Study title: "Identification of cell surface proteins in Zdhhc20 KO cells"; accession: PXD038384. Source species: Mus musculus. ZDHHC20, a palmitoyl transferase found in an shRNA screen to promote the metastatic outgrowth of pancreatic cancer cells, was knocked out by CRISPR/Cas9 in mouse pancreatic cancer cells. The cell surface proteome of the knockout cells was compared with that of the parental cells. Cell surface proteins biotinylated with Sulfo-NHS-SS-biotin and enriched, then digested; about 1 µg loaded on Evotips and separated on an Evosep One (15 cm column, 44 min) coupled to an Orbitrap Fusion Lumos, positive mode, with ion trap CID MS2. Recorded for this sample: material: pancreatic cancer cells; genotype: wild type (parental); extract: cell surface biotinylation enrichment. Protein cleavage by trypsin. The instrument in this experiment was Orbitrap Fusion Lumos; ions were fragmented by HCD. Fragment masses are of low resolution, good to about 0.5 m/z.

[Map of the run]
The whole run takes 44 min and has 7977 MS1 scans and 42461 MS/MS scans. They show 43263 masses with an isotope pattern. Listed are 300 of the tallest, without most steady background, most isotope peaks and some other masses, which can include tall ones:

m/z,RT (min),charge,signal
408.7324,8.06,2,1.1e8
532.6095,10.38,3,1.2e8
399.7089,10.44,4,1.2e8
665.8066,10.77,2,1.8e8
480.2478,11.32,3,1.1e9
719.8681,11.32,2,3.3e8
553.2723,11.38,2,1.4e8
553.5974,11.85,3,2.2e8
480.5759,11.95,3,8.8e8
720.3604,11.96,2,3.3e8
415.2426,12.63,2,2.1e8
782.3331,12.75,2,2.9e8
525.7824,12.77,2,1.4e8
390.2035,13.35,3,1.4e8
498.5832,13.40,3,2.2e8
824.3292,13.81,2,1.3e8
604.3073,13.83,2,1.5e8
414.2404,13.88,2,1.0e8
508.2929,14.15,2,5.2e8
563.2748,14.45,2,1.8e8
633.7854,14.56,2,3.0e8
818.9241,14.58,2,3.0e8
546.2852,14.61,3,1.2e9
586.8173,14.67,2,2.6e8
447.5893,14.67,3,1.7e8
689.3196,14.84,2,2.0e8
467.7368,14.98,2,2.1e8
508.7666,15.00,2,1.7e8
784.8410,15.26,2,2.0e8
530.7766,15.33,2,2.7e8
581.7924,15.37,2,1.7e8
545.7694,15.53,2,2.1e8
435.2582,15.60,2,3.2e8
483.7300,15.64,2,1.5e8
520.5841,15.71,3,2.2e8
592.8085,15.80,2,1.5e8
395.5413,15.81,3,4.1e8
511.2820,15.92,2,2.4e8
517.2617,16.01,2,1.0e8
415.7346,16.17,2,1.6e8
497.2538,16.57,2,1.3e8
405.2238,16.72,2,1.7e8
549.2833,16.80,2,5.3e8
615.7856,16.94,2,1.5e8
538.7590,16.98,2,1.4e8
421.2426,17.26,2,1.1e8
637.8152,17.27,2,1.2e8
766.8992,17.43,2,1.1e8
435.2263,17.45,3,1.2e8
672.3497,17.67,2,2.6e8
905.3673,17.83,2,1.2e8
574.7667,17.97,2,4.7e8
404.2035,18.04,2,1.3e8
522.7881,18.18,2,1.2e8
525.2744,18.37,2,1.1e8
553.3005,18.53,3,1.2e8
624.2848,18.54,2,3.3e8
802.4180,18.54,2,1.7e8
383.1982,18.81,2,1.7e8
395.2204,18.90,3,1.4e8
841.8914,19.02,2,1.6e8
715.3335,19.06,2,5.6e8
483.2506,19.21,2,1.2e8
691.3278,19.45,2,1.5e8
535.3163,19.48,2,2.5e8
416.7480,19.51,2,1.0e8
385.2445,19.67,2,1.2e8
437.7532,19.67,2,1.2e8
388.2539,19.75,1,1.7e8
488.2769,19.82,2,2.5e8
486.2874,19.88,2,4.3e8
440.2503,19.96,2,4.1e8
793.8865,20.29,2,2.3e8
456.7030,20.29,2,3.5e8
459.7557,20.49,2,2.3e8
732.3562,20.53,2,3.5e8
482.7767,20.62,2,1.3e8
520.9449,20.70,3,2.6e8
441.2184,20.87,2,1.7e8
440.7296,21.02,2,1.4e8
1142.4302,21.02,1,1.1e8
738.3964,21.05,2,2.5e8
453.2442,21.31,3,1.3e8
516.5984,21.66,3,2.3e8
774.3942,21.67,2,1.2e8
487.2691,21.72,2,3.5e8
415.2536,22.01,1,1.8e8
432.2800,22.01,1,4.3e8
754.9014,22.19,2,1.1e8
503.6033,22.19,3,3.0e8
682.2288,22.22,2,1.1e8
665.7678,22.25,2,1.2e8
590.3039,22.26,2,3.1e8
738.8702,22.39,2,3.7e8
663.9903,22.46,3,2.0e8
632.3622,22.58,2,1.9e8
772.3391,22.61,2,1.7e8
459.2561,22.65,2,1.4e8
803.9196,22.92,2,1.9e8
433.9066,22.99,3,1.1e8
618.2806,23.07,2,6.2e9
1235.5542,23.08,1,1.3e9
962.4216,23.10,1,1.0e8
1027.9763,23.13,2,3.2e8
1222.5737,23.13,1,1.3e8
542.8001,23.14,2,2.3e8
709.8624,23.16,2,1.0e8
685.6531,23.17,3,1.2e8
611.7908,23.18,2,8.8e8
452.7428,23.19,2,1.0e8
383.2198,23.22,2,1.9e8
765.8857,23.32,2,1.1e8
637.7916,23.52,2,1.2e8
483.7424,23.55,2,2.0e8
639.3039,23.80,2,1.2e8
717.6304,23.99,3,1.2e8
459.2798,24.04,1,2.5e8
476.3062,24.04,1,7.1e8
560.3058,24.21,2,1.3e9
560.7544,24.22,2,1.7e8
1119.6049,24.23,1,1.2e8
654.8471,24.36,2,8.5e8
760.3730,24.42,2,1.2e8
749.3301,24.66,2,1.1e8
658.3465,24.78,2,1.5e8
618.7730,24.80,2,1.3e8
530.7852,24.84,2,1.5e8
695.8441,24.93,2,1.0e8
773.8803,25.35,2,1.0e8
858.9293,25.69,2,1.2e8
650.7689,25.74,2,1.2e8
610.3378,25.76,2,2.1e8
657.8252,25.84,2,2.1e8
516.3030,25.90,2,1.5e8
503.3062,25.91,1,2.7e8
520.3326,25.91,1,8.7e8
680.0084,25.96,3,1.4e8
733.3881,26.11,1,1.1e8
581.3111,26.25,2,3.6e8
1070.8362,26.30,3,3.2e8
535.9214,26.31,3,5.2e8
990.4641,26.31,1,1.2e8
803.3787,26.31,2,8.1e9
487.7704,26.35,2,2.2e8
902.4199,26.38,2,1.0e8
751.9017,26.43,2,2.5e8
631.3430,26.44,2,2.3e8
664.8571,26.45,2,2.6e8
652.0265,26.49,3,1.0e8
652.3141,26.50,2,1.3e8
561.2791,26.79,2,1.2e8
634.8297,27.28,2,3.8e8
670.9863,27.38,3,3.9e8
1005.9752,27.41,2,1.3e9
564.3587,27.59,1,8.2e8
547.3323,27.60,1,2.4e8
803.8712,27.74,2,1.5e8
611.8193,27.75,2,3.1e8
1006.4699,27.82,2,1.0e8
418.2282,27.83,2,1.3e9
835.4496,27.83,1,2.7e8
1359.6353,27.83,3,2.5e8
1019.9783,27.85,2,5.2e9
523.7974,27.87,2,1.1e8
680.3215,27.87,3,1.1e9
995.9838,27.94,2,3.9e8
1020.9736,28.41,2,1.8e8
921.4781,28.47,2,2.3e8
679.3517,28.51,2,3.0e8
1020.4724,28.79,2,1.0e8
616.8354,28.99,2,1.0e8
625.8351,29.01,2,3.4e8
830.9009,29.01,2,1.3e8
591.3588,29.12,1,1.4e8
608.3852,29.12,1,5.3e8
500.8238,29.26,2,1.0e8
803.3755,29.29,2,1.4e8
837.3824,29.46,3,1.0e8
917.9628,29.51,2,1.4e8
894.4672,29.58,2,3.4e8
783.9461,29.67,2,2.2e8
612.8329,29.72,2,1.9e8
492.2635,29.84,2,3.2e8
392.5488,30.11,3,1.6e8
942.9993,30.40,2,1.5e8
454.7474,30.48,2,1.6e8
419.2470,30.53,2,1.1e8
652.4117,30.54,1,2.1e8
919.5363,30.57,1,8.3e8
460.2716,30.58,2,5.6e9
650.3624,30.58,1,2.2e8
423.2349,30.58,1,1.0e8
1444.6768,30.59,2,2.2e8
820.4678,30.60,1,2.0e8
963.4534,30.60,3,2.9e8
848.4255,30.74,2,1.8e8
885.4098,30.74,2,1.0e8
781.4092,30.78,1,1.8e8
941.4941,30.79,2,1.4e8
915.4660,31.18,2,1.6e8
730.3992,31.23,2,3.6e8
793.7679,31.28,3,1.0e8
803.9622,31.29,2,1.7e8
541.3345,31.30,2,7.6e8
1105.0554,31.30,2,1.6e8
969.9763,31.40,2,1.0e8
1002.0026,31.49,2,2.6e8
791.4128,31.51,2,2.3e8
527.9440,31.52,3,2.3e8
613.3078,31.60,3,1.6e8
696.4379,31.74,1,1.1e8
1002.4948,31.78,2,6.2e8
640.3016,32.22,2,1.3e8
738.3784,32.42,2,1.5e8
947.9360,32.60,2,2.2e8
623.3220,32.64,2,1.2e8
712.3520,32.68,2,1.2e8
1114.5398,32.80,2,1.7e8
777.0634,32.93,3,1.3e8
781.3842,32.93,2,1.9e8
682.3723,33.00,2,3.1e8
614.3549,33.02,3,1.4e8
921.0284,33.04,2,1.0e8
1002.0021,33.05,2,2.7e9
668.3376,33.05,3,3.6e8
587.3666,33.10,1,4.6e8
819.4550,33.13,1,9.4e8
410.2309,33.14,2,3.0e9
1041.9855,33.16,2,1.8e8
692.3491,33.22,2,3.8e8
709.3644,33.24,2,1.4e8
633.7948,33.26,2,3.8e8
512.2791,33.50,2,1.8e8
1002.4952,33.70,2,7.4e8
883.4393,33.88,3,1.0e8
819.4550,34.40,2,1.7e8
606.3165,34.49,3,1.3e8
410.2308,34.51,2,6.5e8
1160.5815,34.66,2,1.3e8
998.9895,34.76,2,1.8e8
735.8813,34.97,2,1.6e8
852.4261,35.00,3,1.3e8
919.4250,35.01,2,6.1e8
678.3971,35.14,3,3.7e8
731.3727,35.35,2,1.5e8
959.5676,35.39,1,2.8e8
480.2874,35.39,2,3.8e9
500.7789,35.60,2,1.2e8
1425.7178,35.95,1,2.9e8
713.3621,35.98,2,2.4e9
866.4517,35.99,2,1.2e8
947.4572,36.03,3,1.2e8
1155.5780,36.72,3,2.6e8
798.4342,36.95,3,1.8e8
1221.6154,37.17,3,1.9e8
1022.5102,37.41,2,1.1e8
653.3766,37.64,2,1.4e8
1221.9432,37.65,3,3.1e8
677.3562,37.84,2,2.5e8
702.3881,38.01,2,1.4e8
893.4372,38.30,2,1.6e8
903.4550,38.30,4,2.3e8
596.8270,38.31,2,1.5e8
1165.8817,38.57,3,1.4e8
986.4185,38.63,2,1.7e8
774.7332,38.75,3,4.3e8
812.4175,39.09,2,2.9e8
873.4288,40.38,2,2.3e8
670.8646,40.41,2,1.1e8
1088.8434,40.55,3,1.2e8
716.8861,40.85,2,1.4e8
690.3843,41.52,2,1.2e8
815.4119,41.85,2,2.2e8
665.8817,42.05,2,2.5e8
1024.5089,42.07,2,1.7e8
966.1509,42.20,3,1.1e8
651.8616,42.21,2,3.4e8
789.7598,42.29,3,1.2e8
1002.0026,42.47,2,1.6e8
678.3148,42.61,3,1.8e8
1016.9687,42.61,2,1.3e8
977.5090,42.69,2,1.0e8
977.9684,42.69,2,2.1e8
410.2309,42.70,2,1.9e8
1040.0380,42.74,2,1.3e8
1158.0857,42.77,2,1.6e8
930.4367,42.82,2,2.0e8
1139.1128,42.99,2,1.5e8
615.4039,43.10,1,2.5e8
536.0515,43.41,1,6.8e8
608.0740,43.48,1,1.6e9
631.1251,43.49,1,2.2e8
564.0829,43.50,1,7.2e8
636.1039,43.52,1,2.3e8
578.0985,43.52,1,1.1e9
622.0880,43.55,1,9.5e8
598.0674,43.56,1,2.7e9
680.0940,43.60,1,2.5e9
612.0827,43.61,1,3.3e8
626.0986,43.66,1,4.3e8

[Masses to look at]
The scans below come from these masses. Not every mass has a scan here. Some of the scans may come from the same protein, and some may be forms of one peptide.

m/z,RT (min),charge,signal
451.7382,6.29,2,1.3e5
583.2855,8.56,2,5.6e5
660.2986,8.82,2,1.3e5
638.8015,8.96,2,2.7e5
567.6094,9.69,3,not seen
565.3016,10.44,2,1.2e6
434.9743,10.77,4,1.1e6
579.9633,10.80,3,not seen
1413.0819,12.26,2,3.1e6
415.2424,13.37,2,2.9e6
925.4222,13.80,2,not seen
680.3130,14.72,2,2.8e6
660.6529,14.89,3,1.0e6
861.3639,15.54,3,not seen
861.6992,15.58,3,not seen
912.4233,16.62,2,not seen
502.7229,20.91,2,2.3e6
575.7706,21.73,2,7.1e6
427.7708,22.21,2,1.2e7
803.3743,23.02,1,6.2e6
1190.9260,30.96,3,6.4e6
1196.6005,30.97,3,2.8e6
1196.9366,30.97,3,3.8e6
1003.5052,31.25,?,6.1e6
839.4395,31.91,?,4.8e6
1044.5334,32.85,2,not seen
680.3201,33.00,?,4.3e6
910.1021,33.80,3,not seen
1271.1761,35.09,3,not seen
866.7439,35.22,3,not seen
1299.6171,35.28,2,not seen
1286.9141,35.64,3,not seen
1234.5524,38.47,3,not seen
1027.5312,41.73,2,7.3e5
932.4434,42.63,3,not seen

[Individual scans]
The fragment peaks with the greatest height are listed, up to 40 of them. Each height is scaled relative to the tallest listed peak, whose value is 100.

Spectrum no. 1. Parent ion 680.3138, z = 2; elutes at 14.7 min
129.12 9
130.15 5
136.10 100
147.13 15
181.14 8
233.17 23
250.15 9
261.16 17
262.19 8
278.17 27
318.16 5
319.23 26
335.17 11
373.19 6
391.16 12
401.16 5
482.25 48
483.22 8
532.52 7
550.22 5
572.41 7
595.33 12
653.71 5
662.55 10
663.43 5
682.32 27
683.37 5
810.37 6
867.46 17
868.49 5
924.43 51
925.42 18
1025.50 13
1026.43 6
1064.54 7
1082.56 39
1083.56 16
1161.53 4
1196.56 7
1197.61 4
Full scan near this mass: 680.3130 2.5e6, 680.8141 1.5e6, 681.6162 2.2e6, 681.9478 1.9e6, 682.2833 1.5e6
Explained peaks: y1-H2O 129.12, y1 147.13, a2 250.15, b2-NH3 261.16, y2 262.19, b2 278.17, b3-NH3 318.16, y3 319.23, b3 335.17, y4 482.25, y4+i 483.22, b6 550.22, y5 595.33, y6 682.32, y6+i 683.37, y7 810.37, y8 867.46, y8+i 868.49, y9 924.43, y9+i 925.42, y10 1025.50, y10+i 1026.43, y11-H2O 1064.54, y11 1082.56, y11+i 1083.56
Suggested sequence: YNGTGGQSIYGDK
Conf.: 0.99

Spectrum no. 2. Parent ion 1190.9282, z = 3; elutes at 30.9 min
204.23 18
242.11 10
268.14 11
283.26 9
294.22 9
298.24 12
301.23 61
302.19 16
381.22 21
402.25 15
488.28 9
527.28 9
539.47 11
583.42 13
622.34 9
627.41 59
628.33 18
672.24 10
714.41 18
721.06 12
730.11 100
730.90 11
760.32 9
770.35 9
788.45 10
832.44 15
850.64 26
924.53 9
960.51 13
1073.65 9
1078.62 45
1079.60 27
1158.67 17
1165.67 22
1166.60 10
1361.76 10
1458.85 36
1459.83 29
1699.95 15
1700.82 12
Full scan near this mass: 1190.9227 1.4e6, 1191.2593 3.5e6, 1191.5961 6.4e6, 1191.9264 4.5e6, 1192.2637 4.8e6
Explained peaks: y2 204.23, y3-H2O 283.26, y3 301.23, y4 402.25, b5 488.28, y13^2 583.42, y7 627.41, y7+i 628.33, b7-NH3 672.24, y8 714.41, y16^2 730.11, a8 760.32, b8-H2O 770.35, b8 788.45, y19^2 850.64, y10 924.53, b10 960.51, b11 1073.65, y12 1078.62, y12+i 1079.60, y13 1165.67, y13+i 1166.60, y15 1361.76, y16 1458.85, y16+i 1459.83, y19 1699.95, y19+i 1700.82
Suggested sequence: AMVADNSVGDIESPVTPSTPGSPPVSPGPLSPGATPGK
Conf.: 0.90

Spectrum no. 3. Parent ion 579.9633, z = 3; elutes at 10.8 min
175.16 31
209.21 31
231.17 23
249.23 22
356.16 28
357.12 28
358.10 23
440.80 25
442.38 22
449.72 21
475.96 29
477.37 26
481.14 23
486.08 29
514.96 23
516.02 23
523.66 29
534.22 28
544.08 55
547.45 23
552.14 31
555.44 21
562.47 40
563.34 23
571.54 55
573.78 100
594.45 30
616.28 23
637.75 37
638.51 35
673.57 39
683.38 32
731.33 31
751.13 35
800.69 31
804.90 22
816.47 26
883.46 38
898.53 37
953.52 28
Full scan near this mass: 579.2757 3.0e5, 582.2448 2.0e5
Explained peaks: y1 175.16, a2 209.21, y9^2 477.37, parent-H2O^3 573.78, y6 616.28, y14^2 751.13, y15^2 800.69, y8 816.47, y9 953.52
Suggested sequence: HVCGHHLHTVGGVVER selected as M+1
Conf.: 0.99

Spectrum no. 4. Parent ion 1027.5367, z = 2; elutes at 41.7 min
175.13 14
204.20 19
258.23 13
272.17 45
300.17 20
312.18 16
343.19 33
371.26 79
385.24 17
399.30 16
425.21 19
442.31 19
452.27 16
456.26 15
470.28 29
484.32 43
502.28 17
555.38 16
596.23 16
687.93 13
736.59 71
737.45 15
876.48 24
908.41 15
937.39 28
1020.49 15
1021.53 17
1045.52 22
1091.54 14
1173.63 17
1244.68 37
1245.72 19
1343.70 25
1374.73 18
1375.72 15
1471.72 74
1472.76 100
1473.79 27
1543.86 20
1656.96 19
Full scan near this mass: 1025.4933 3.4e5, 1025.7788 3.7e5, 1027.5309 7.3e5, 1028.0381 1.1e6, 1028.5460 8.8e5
Explained peaks: y2-NH3 258.23, b3 272.17, a4 343.19, b4 371.26, a5 442.31, b5-H2O 452.27, b5 470.28, a6 555.38, y12^2 687.93, y13^2 736.59, y7 876.48, y9 1020.49, y10 1091.54, y12 1374.73, y12+i 1375.72, y13 1471.72
Suggested sequence: VGDVVLPPWAGSPEDFIQK
Conf.: 0.90

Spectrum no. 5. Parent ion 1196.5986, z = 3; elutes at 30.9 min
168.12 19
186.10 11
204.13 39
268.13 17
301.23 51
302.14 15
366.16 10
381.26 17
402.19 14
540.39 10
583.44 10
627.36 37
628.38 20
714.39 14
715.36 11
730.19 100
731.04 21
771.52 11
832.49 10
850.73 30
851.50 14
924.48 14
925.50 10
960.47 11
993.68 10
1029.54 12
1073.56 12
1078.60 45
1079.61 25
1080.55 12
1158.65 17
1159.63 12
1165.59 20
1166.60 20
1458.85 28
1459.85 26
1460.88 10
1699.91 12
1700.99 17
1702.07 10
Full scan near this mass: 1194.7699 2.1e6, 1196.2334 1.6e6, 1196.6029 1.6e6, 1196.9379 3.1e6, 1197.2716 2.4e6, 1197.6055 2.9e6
Explained peaks: y2-H2O 186.10, y2 204.13, y3 301.23, y4 402.19, y13^2 583.44, y7 627.36, y7+i 628.38, y8 714.39, y16^2 730.19, y19^2 850.73, y10 924.48, y10+i 925.50, b10 960.47, b11 1073.56, y12 1078.60, y12+i 1079.61, y13 1165.59, y16 1458.85, y16+i 1459.85, y19 1699.91
Suggested sequence: AMVADNSVGDIESP[+15.9949]VTPSTPGSPPVSPGPLSPGATPGK selected as M+1
Conf.: 0.25
Not ruled out: AMVADNSVGDIESPVTP[+15.9949]STPGSPPVSPGPLSPGATPGK selected as M+1 0.25; AMVADNSVGDIESPVTPSTP[+15.9949]GSPPVSPGPLSPGATPGK selected as M+1 0.20; AM[+15.9949]VADNSVGDIESPVTPSTPGSPPVSPGPLSPGATPGK selected as M+1 0.10

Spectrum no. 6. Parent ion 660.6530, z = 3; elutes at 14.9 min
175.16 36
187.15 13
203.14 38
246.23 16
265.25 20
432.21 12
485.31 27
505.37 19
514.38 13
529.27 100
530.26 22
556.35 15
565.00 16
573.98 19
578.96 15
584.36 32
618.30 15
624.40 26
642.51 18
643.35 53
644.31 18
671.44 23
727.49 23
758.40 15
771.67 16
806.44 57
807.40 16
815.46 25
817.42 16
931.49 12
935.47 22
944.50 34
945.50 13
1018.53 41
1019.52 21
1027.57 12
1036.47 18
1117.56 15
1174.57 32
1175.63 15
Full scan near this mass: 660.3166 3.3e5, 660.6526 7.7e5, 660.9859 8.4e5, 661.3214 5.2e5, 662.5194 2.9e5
Explained peaks: y1 175.16, y2 246.23, y5^2 265.25, y4 432.21, b4 485.31, b10-H2O^2 514.38, y5 529.27, y5+i 530.26, a5 556.35, b11-H2O^2 578.96, b5 584.36, y6 643.35, y6+i 644.31, b6 671.44, b7 758.40, y7 806.44, y7+i 807.40, b8 815.46, y8 935.47, b9 944.50, b9+i 945.50, b10-H2O 1027.57, y9 1036.47, b11 1174.57, b11+i 1175.63
Suggested sequence: RISQVSSGETEYNPGEAR
Conf.: 0.99

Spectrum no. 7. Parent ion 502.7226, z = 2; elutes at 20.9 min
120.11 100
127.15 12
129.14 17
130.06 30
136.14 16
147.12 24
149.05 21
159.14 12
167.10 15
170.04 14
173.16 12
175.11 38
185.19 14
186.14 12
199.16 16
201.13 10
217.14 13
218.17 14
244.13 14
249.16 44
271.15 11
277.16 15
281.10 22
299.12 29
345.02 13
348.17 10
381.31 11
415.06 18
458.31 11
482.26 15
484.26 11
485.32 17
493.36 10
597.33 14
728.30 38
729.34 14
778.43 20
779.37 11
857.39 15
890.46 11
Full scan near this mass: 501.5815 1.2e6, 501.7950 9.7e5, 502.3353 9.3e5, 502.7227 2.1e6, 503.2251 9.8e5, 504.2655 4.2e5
Explained peaks: y1-H2O 129.14, y1-NH3 130.06, imm Y 136.14, y1 147.12, y2-NH3 201.13, y2 218.17, a2 249.16, b2 277.16, y5^2 299.12, y3 381.31, y4 482.26, y5 597.33, y6 728.30, y6+i 729.34, y7 857.39
Suggested sequence: FEMDTYAK
Conf.: 0.99

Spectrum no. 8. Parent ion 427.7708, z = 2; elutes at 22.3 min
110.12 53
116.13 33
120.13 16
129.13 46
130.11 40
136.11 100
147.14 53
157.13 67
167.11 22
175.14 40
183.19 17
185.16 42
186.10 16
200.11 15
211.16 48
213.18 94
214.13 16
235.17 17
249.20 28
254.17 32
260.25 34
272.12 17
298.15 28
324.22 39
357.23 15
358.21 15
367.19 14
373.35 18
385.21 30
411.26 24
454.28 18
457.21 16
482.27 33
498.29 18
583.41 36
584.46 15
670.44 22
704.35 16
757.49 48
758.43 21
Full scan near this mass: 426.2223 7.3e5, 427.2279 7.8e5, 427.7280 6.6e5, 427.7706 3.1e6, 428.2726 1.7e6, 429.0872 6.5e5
Explained peaks: y1-H2O 129.13, y1 147.14, a2 157.13, b2-H2O 167.11, b2 185.16, b3-H2O 254.17, y2 260.25, b3 272.12, y3 373.35, a5 454.28, b5 482.27, y5 583.41, y5+i 584.46, y6 670.44, y7 757.49, y7+i 758.43
Suggested sequence: PSSPLILK
Conf.: 0.90

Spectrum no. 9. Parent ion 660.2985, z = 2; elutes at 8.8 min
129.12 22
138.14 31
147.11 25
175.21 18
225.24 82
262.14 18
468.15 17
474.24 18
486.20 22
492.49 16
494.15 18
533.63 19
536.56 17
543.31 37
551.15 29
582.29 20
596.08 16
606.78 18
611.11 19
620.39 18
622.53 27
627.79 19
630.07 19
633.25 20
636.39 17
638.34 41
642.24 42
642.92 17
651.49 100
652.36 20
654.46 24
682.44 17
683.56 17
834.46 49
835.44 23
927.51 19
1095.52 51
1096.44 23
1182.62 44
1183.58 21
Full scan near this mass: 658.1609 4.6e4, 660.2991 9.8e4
Explained peaks: y1-H2O 129.12, y1 147.11, b2 225.24, y2 262.14, b5-H2O 468.15, b5 486.20, y4 494.15, y6-H2O 620.39, y6 638.34, parent-H2O^2 651.49, b7 682.44, y8 834.46, y8+i 835.44, b10 927.51, y11 1095.52, y11+i 1096.44, y12 1182.62, y12+i 1183.58
Suggested sequence: HSSSSPVSGTMDK
Conf.: 0.99

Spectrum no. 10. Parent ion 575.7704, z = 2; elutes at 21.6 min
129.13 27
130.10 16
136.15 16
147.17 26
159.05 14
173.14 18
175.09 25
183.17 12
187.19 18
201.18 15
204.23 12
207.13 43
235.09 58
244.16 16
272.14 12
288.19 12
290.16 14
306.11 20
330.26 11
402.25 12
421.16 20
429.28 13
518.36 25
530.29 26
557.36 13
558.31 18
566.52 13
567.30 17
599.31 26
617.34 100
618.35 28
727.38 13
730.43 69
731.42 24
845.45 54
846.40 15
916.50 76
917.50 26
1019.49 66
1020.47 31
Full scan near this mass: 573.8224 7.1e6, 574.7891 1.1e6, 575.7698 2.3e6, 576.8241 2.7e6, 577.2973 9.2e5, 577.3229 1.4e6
Explained peaks: y1 175.09, a2 207.13, b2 235.09, y2 288.19, b3 306.11, y3 402.25, b4 421.16, y4 530.29, y5-H2O 599.31, y5 617.34, y5+i 618.35, y6 730.43, y6+i 731.42, y7 845.45, y7+i 846.40, y8 916.50, y8+i 917.50, y9 1019.49, y9+i 1020.47
Suggested sequence: MCADLSQNLR
Conf.: 0.99

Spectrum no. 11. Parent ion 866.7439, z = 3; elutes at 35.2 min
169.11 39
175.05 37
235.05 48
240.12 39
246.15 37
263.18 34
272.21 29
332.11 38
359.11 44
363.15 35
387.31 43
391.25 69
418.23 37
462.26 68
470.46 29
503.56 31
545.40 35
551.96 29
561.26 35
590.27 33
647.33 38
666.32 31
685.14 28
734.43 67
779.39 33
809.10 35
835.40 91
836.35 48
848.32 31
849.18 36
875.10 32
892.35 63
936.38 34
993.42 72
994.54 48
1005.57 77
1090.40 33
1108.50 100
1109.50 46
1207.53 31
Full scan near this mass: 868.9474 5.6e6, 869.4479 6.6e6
Explained peaks: y2 246.15, b2 263.18, b5-H2O^2 272.21, a3 363.15, b3 391.25, y4 418.23, b4 462.26, b10^2 551.96, b5 561.26, y6 590.27, y7 647.33, y8 734.43, y9 835.40, y9+i 836.35, b8 892.35, y10 936.38, y11 993.42, y11+i 994.54, y12 1108.50, y12+i 1109.50, y13 1207.53
Suggested sequence: VYQAVTDDLPAAFVDGTTSGGDGDVK
Conf.: 0.99

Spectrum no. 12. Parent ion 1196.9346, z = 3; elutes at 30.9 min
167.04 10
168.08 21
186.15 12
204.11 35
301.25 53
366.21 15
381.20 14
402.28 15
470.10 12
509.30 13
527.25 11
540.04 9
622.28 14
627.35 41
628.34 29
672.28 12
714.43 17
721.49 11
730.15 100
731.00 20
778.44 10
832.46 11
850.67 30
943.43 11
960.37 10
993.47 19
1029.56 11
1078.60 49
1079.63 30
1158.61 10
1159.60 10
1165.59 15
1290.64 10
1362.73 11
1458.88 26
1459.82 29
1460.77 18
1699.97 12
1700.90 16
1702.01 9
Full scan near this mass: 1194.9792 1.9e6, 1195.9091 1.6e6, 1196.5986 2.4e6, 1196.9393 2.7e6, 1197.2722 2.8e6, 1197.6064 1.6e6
Explained peaks: y2-H2O 186.15, y2 204.11, y3 301.25, y4 402.28, y12^2 540.04, y7 627.35, y8 714.43, y16^2 730.15, y19^2 850.67, y12 1078.60, y12+i 1079.63, y13 1165.59, y16 1458.88, y16+i 1459.82, y19 1699.97
Suggested sequence: AM[+15.9949]VADNSVGDIESPVTPSTPGSPPVSPGPLSPGATPGK selected as M+2
Conf.: 0.50
Not ruled out: AMVADNSVGDIESP[+15.9949]VTPSTPGSPPVSPGPLSPGATPGK selected as M+2 0.25; AMVADNSVGDIESPVTP[+15.9949]STPGSPPVSPGPLSPGATPGK selected as M+2 0.05; AM[+15.9949]VADN[+0.9840]SVGDIESPVTPSTPGSPPVSPGPLSPGATPGK selected as M+1 0.05

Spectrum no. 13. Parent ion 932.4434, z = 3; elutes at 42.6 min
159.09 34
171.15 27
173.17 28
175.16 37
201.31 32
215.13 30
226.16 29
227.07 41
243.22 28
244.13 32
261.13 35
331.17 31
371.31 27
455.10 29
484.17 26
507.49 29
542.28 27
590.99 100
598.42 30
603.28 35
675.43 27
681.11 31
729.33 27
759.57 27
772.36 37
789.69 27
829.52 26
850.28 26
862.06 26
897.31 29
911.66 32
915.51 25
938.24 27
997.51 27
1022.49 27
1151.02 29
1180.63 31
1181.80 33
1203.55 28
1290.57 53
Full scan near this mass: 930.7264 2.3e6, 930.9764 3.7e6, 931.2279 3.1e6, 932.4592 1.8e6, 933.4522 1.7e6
Explained peaks: nothing assigned
Suggested sequence: no peptide assigned

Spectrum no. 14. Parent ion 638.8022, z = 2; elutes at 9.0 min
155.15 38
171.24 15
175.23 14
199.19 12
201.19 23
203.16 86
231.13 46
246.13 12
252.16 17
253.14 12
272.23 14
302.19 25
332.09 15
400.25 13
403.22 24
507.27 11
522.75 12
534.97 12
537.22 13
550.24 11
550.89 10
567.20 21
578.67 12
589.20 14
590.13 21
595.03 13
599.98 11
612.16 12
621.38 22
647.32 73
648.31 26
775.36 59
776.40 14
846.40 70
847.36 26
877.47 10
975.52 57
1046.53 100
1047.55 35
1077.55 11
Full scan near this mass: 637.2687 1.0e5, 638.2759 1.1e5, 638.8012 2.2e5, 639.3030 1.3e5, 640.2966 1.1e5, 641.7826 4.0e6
Explained peaks: y1 175.23, a2 203.16, b2 231.13, y2 246.13, b3 302.19, a4 403.22, y11^2 589.20, y6 647.32, y6+i 648.31, y7 775.36, y7+i 776.40, y8 846.40, y8+i 847.36, y9 975.52, y10 1046.53, y10+i 1047.55
Suggested sequence: VMAEAQGSQEAR
Conf.: 0.99

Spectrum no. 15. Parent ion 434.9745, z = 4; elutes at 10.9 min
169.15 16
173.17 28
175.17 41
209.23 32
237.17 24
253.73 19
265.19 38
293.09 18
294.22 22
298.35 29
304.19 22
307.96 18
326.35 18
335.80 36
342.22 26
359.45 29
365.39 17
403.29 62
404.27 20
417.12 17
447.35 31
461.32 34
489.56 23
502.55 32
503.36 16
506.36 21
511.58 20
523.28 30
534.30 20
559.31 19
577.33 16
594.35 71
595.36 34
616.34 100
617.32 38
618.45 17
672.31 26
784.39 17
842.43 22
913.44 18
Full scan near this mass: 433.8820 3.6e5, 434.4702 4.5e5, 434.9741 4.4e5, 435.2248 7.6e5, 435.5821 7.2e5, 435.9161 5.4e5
Explained peaks: y1 175.17, a2 209.23, b2 237.17, y2 304.19, y3 403.29, y3+i 404.27, b8^2 461.32, b5 534.30, y5 559.31, y6 616.34, y6+i 617.32, b7 784.39
Suggested sequence: HVCGHHLHTVGGVVER
Conf.: 0.99

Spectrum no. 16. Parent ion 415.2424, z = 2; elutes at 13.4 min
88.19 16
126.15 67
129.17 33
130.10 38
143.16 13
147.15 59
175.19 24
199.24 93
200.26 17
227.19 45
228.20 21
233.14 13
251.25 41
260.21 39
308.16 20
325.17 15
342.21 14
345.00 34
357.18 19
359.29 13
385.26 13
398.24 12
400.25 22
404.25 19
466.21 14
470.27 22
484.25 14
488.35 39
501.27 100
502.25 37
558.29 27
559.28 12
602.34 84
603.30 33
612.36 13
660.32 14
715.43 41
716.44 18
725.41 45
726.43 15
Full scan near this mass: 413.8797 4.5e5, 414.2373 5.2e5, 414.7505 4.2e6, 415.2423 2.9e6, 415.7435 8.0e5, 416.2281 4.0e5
Explained peaks: y1-H2O 129.17, y1 147.15, b2 228.20, y2 260.21, b3-NH3 325.17, b3 342.21, y3 359.29, y4 488.35, y5 602.34, y5+i 603.30
Suggested sequence: QVNEVLK
Conf.: 0.99

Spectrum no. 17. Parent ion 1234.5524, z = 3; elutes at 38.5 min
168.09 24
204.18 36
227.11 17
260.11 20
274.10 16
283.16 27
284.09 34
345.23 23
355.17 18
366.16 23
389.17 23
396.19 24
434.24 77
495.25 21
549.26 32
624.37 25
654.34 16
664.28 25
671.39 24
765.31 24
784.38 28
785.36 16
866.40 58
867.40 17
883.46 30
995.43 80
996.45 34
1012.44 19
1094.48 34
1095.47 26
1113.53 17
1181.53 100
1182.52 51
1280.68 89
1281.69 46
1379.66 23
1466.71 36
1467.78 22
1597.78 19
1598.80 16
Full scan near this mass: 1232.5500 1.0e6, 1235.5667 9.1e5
Explained peaks: b2 260.11, b3 389.17, y4 434.24, y5 549.26, b6-NH3 654.34, y6 664.28, b6 671.39, y7 765.31, b7 784.38, b7+i 785.36, y8 866.40, y8+i 867.40, b8 883.46, y9 995.43, y9+i 996.45, b9 1012.44, y10 1094.48, y10+i 1095.47, b10 1113.53, y11 1181.53, y11+i 1182.52, y12 1280.68, y12+i 1281.69, y13 1379.66, y14 1466.71, y14+i 1467.78, y15 1597.78, y15+i 1598.80
Suggested sequence: MQEPGQIVETYTEEDPEGAMSVVSVETTDDGTTR
Conf.: 0.99

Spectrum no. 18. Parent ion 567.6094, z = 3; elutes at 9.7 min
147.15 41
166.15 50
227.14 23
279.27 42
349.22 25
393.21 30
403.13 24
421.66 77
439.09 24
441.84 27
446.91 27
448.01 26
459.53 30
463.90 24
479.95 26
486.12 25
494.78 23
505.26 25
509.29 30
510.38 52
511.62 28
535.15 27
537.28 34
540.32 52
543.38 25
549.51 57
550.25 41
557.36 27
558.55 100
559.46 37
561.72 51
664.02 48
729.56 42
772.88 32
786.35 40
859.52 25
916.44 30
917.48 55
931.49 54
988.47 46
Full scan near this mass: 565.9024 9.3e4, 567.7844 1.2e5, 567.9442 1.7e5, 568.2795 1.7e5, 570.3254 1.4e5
Explained peaks: y2^2 166.15, b2-NH3 227.14, y4^2 279.27, y6^2 393.21, y8^2 486.12, y10^2 543.38, y4 557.36, parent-H2O^3 561.72, y13^2 664.02, y14^2 729.56, b9 859.52, b10 916.44
Suggested sequence: SRMGPSGGEGVEPERR
Conf.: 0.99

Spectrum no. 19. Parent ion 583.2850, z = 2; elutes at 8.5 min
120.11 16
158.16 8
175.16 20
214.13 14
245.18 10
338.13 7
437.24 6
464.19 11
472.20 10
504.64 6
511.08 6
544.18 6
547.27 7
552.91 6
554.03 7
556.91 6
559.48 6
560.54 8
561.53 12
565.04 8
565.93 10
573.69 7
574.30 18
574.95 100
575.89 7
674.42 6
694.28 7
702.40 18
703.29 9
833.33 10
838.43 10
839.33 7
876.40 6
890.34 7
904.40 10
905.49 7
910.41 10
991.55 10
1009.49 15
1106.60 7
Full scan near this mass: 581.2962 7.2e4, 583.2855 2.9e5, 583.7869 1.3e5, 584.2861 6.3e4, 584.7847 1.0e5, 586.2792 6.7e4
Explained peaks: y1-NH3 158.16, y1 175.16, y2-NH3 245.18, y4 464.19, b4 472.20, parent-H2O^2 574.30, a6 674.42, y6 694.28, b6 702.40, b6+i 703.29, b7 833.33, a8 876.40, b8 904.40, y8 910.41, b9 991.55, y9 1009.49
Suggested sequence: RVSETEMASR
Conf.: 0.99

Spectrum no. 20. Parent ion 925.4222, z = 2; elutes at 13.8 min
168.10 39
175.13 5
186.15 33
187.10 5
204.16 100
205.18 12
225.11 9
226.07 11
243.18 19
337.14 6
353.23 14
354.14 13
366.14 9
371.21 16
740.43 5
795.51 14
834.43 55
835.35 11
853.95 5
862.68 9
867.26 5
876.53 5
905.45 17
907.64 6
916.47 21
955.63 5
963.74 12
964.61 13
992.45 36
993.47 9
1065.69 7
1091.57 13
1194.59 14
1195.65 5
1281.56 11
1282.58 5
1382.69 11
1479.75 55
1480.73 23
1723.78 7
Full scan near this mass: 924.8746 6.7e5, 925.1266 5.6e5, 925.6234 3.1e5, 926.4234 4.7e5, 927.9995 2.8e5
Explained peaks: y1 175.13, b2-H2O 225.11, b2-NH3 226.07, b2 243.18, b3-H2O 353.23, b3 371.21, y15^2 740.43, y16-H2O^2 795.51, y8 834.43, y8+i 835.35, y9 905.45, parent-H2O^2 916.47, y10 992.45, y10+i 993.47, y11 1091.57, y12 1194.59, y12+i 1195.65, y13 1281.56, y13+i 1282.58, y14 1382.69, y15 1479.75, y15+i 1480.73
Suggested sequence: QNQPTSCVSAPASSETSR
Conf.: 0.99

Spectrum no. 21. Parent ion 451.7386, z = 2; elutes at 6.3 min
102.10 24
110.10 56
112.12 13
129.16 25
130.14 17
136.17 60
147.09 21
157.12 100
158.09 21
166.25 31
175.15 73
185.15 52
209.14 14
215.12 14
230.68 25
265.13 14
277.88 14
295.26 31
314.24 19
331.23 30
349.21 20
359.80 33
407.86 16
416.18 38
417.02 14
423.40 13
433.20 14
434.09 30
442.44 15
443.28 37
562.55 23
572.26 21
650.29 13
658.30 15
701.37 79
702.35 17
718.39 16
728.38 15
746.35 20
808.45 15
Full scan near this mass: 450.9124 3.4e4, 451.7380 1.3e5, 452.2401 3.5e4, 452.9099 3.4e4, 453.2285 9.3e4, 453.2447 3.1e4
Explained peaks: a2 157.12, y1 175.15, b2 185.15, y4^2 295.26, b3 314.24, y2 331.23, y5^2 359.80, y6^2 416.18, b5 572.26, y5-NH3 701.37, y5-NH3+i 702.35, y5 718.39, b6 728.38
Suggested sequence: ALEEERR
Conf.: 0.99

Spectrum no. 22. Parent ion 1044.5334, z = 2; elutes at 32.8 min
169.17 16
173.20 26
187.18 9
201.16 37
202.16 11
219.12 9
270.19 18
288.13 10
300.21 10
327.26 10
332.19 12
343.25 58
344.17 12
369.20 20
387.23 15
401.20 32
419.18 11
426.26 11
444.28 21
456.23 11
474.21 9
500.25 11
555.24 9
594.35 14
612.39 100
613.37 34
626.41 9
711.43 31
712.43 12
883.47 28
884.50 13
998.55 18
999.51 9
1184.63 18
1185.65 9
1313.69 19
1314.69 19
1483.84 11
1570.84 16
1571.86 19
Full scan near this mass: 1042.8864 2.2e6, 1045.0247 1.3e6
Explained peaks: a2 173.20, b2 201.16, b3 332.19, y3 343.25, b4-H2O 401.20, b4 419.18, y4-H2O 426.26, y4 444.28, b5-H2O 500.25, y6-H2O 594.35, y6 612.39, y6+i 613.37, y7 711.43, y7+i 712.43, y9 883.47, y9+i 884.50, y10 998.55, y10+i 999.51, y12 1184.63, y12+i 1185.65, y13 1313.69, y13+i 1314.69, y15 1483.84, y16 1570.84
Suggested sequence: SLMSVSGIESVN[+0.9840]GDVPATPVK
Conf.: 0.95

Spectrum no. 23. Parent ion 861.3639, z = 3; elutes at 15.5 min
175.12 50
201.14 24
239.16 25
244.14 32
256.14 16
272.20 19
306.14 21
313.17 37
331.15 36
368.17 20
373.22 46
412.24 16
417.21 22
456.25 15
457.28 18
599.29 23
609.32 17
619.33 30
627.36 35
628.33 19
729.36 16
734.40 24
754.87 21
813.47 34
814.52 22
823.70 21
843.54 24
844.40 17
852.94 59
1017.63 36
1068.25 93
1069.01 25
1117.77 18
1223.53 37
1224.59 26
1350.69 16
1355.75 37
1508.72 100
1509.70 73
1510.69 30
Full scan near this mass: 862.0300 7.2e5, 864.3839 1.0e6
Explained peaks: y1 or b2 175.12, b3-H2O 244.14, b4-H2O 331.15, y3 417.21, y5 619.33, y6 734.40, y14^2 754.87, y15^2 or b17^2 823.70, y19^2 1017.63, y20^2 1068.25, y21^2 1117.77, y11 1223.53, y11+i 1224.59, y14 1508.72, y14+i 1509.70
Suggested sequence: SSSSVTTSEAHPSTPCSSDDSDLER
Conf.: 0.90

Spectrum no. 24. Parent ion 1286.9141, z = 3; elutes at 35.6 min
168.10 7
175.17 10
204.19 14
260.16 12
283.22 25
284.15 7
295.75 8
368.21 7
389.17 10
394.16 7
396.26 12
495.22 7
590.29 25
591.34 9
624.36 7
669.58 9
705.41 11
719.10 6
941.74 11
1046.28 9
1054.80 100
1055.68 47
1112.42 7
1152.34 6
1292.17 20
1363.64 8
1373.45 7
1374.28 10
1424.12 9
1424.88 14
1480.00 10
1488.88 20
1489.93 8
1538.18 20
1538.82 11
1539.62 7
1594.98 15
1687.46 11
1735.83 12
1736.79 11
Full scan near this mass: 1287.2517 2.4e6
Explained peaks: nothing assigned
Suggested sequence: not identified

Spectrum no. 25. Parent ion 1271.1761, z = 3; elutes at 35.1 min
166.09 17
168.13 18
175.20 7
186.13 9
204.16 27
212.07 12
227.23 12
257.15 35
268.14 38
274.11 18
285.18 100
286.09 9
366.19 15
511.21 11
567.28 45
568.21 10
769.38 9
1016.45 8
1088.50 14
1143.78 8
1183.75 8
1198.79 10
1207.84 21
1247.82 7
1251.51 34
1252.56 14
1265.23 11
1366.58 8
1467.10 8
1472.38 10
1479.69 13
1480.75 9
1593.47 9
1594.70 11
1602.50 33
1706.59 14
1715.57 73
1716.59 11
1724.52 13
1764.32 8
Explained peaks: y1 175.20, a2 257.15, b2 285.18, b4 511.21, y5 567.28, y5+i 568.21, y7 769.38, y10 1088.50, y11 1251.51, y11+i 1252.56, y12 1366.58, y26-H3PO4^2 1472.38, y13 1479.69, y13+i 1480.75, y14 1594.70, y27^2 or y28-H3PO4^2 1602.50, y29^2 1715.57, b29-H2O^2 or b29-NH3^2 1724.52, y30^2 1764.32
Suggested sequence: FHPEPYGLEDDQRS[+79.9663]MGYDDLDYGMMSDYGTAR
Conf.: 0.60
Not ruled out: FHPEPY[+79.9663]GLEDDQRSMGYDDLDYGMMSDYGTAR 0.25

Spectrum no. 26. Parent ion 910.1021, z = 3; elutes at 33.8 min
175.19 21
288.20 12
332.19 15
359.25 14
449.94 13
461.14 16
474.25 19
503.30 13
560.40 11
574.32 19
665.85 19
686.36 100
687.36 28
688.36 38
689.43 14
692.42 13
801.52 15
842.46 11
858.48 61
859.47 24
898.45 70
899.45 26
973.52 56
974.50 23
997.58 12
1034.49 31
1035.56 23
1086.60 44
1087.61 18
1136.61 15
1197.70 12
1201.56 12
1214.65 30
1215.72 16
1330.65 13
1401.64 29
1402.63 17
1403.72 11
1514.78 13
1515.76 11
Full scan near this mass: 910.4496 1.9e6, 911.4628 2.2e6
Explained peaks: y1 175.19, y3 359.25, y8^2 449.94, y4 474.25, b4-NH3 503.30, b10^2 574.32, y6 686.36, y6+i 687.36, y7 801.52, y8 898.45, y8+i 899.45, y9 997.58, b9 1034.49, b9+i 1035.56
Suggested sequence: ERSFLGNDDIGNLDGQVPDPDDLAR
Conf.: 0.90

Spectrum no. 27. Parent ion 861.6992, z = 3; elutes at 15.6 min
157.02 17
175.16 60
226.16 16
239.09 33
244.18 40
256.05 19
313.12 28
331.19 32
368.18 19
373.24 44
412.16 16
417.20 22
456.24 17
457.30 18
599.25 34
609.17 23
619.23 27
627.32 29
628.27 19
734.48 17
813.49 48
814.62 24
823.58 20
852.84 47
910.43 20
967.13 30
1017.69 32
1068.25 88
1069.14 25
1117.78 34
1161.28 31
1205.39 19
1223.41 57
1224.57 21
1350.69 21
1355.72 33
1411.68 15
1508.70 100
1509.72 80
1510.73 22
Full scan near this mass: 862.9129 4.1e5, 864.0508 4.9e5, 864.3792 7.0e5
Explained peaks: b2-H2O or y1-H2O 157.02, y1 or b2 175.16, b3-H2O 244.18, b4-H2O 331.19, y3 417.20, y5 619.23, y6 734.48, y15^2 823.58, y18^2 967.13, y19^2 1017.69, y20^2 1068.25, y21^2 1117.78, y22^2 1161.28, y11-H2O 1205.39, y11 1223.41, y11+i 1224.57, y13 1411.68, y14 1508.70, y14+i 1509.72
Suggested sequence: SSSSVTTSEAHPSTPCSSDDSDLER selected as M+1
Conf.: 0.99

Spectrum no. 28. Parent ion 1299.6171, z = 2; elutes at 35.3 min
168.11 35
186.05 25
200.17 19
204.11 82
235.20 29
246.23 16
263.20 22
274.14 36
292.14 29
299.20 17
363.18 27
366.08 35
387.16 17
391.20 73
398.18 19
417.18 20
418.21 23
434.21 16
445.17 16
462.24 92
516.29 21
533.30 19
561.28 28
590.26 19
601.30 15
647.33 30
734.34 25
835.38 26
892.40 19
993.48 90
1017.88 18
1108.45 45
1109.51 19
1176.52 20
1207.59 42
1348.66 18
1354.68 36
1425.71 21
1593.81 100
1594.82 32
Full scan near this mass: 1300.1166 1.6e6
Same neutral mass as scan 11, in a different charge state and at about the same time. Shared peaks include that scan's y4, y6, y7, y8, y9, y11, y12 and y13.
Explained peaks: a2 235.20, y2 246.23, b2 263.20, a3 363.18, b3 391.20, y4 418.21, a4 434.21, b4-NH3 445.17, b4 462.24, y5-NH3 516.29, y5 533.30, b5 561.28, y6 590.26, y7 647.33, y8 734.34, y9 835.38, b8 892.40, y11 993.48, y12 1108.45, y12+i 1109.51, y13 1207.59, y14 1354.68, y15 1425.71, y17 1593.81, y17+i 1594.82
Suggested sequence: VYQAVTDDLPAAFVDGTTSGGDGDVK
Conf.: 0.99

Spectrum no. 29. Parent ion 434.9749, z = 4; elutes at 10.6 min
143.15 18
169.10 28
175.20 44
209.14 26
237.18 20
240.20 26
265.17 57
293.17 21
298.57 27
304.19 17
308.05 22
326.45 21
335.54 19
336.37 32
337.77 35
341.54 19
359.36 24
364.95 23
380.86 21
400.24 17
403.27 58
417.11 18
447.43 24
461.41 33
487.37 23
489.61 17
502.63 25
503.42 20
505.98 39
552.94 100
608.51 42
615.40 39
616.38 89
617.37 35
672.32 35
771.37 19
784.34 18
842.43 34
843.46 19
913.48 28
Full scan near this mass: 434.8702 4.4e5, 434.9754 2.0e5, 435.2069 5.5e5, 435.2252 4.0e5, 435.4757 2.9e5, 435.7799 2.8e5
The same precursor as scan 15 and at about the same time. Recurring here: scan 15's b2, b7, b8^2, y1, y2, y3 and y6.
Explained peaks: y1 175.20, a2 209.14, b2 237.18, y2 304.19, b8^3 308.05, b6^2 336.37, y3 403.27, b8^2 461.41, y6 616.38, y6+i 617.37, b7 784.34
Suggested sequence: HVCGHHLHTVGGVVER
Conf.: 0.99

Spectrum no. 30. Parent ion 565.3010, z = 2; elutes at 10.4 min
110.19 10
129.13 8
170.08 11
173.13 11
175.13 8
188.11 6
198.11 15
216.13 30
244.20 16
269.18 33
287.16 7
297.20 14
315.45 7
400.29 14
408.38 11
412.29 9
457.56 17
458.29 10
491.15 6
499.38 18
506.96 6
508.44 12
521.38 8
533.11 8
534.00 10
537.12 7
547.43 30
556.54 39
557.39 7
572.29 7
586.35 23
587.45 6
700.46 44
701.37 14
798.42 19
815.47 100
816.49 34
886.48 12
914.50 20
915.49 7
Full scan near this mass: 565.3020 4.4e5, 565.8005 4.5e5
Explained peaks: y1-H2O 129.13, a3 188.11, b3-H2O 198.11, b3 216.13, y2 244.20, a4 287.16, b4-H2O 297.20, y3 400.29, y7^2 408.38, b5-H2O 412.29, y4 499.38, y9^2 508.44, y10^2 537.12, parent-H2O^2 556.54, y5 586.35, y5+i 587.45, y6 700.46, y6+i 701.37, y7-NH3 798.42, y7 815.47, y7+i 816.49, b9 886.48, y8 914.50, y8+i 915.49
Suggested sequence: GGTVDNSVRPK
Conf.: 0.99

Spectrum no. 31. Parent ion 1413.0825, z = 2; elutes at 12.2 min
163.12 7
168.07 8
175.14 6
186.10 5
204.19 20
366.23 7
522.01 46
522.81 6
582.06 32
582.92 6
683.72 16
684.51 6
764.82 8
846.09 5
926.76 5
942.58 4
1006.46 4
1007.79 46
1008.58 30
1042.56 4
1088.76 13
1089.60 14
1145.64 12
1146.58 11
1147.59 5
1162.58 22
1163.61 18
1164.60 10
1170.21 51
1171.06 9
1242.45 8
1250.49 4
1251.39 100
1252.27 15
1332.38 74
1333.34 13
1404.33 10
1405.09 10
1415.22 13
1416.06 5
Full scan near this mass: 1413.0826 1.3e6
Explained peaks: nothing assigned
Suggested sequence: unknown

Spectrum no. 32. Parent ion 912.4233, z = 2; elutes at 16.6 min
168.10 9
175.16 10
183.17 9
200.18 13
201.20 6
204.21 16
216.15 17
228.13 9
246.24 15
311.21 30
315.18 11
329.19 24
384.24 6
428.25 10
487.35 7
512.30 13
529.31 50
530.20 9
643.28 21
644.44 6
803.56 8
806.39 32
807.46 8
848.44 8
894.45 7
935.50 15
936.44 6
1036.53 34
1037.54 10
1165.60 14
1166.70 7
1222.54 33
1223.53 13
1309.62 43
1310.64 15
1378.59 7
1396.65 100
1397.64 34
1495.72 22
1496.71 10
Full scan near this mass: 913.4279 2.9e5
Relative to scan 6, this peptide measures about 156.11 Da lighter. The peaks in common include that scan's y1, y2, y5, y6, y7, y8 and y9. Moved by the same mass: that scan's b4 to 329.19 (b3 here), b5 to 428.25 (b4 here).
Explained peaks: y1 175.16, b2-H2O 183.17, b2 201.20, y2-H2O 228.13, y2 246.24, b3-H2O 311.21, b3 329.19, b4 428.25, a5 487.35, y5-NH3 512.30, y5 529.31, y5+i 530.20, y6 643.28, y6+i 644.44, y15-H2O^2 803.56, y7 806.39, y7+i 807.46, y8 935.50, y8+i 936.44, y9 1036.53, y9+i 1037.54, y10 1165.60, y10+i 1166.70, y11 1222.54, y11+i 1223.53, y12 1309.62, y12+i 1310.64, y13-H2O 1378.59, y13 1396.65, y13+i 1397.64, y14 1495.72, y14+i 1496.71
Suggested sequence: ISQVSSGETEYNPGEAR
Conf.: 0.99

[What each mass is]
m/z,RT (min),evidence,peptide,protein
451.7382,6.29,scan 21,ALEEERR,Ctnnd1 (or a close relative)
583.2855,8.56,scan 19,RVSETEMASR,Fbln2
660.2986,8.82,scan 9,HSSSSPVSGTMDK,Ranbp2
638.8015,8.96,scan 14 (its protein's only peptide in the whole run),VMAEAQGSQEAR,Tnfrsf1b (rests on one peptide)
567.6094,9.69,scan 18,SRMGPSGGEGVEPERR,Lasp1
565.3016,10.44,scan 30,GGTVDNSVRPK,Ano6
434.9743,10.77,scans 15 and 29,HVCGHHLHTVGGVVER,Rell1
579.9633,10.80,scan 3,HVCGHHLHTVGGVVER selected as M+1,Rell1
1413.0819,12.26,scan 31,no label,-
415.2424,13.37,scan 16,QVNEVLK,Hmcn1
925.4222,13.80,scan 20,QNQPTSCVSAPASSETSR,Ranbp2
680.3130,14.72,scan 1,YNGTGGQSIYGDK,Ranbp2
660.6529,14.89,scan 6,RISQVSSGETEYNPGEAR,Nbeal2
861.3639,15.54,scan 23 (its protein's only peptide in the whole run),SSSSVTTSEAHPSTPCSSDDSDLER,Vasp (rests on one peptide)
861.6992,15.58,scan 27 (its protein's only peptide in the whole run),SSSSVTTSEAHPSTPCSSDDSDLER selected as M+1,Vasp (rests on one peptide)
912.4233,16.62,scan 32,ISQVSSGETEYNPGEAR,Nbeal2
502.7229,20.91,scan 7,FEMDTYAK,Nbeal2
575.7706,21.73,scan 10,MCADLSQNLR,H60a
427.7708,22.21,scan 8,PSSPLILK,-
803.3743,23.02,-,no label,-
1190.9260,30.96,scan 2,AMVADNSVGDIESPVTPSTPGSPPVSPGPLSPGATPGK,Rell1
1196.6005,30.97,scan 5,AMVADNSVGDIESP[+15.9949]VTPSTPGSPPVSPGPLSPGATPGK selected as M+1 (site uncertain),Rell1
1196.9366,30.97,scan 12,AM[+15.9949]VADNSVGDIESPVTPSTPGSPPVSPGPLSPGATPGK selected as M+2 (modification uncertain),Rell1
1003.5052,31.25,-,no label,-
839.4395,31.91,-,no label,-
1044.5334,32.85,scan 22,SLMSVSGIESVN[+0.9840]GDVPATPVK,Rell1
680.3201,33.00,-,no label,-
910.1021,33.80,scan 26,ERSFLGNDDIGNLDGQVPDPDDLAR,Ranbp2
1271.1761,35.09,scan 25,FHPEPYGLEDDQRS[+79.9663]MGYDDLDYGMMSDYGTAR (uncertain),"Ctnnd1, if the peptide is right"
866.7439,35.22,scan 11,VYQAVTDDLPAAFVDGTTSGGDGDVK,Rgmb
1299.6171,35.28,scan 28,VYQAVTDDLPAAFVDGTTSGGDGDVK,Rgmb
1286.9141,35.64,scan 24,no label,-
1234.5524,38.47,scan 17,MQEPGQIVETYTEEDPEGAMSVVSVETTDDGTTR,Ctnnd1
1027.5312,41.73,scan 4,VGDVVLPPWAGSPEDFIQK,Nbeal2
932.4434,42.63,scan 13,no label,-

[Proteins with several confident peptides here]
- Scans 1, 9, 20 and 26: 4 peptides of E3 SUMO-protein ligase RanBP2 (Ranbp2, Q9ERU9). These scans cover residues 397-421, 1587-1604, 2637-2649 and 2959-2971 of its 3053 residues.
- Scans 2, 3, 5, 12, 15, 22 and 29: 3 peptides of RELT-like protein 1 (Rell1, Q8K2J7). These scans cover residues 137-190 and 245-265 of its 272 residues.
- Scans 4, 6, 7 and 32: 4 peptides of Neurobeachin-like protein 2 (Nbeal2, Q6ZQA0). These scans cover residues 1713-1720, 2232-2250 and 2725-2742 of its 2742 residues.
- Scans 17 and 21: 2 peptides of Catenin delta-1 (Ctnnd1, P30999). These scans cover residues 29-35 and 102-135 of its 938 residues. 1 of the peptides could also come from a close relative. Scan 25 may belong here too.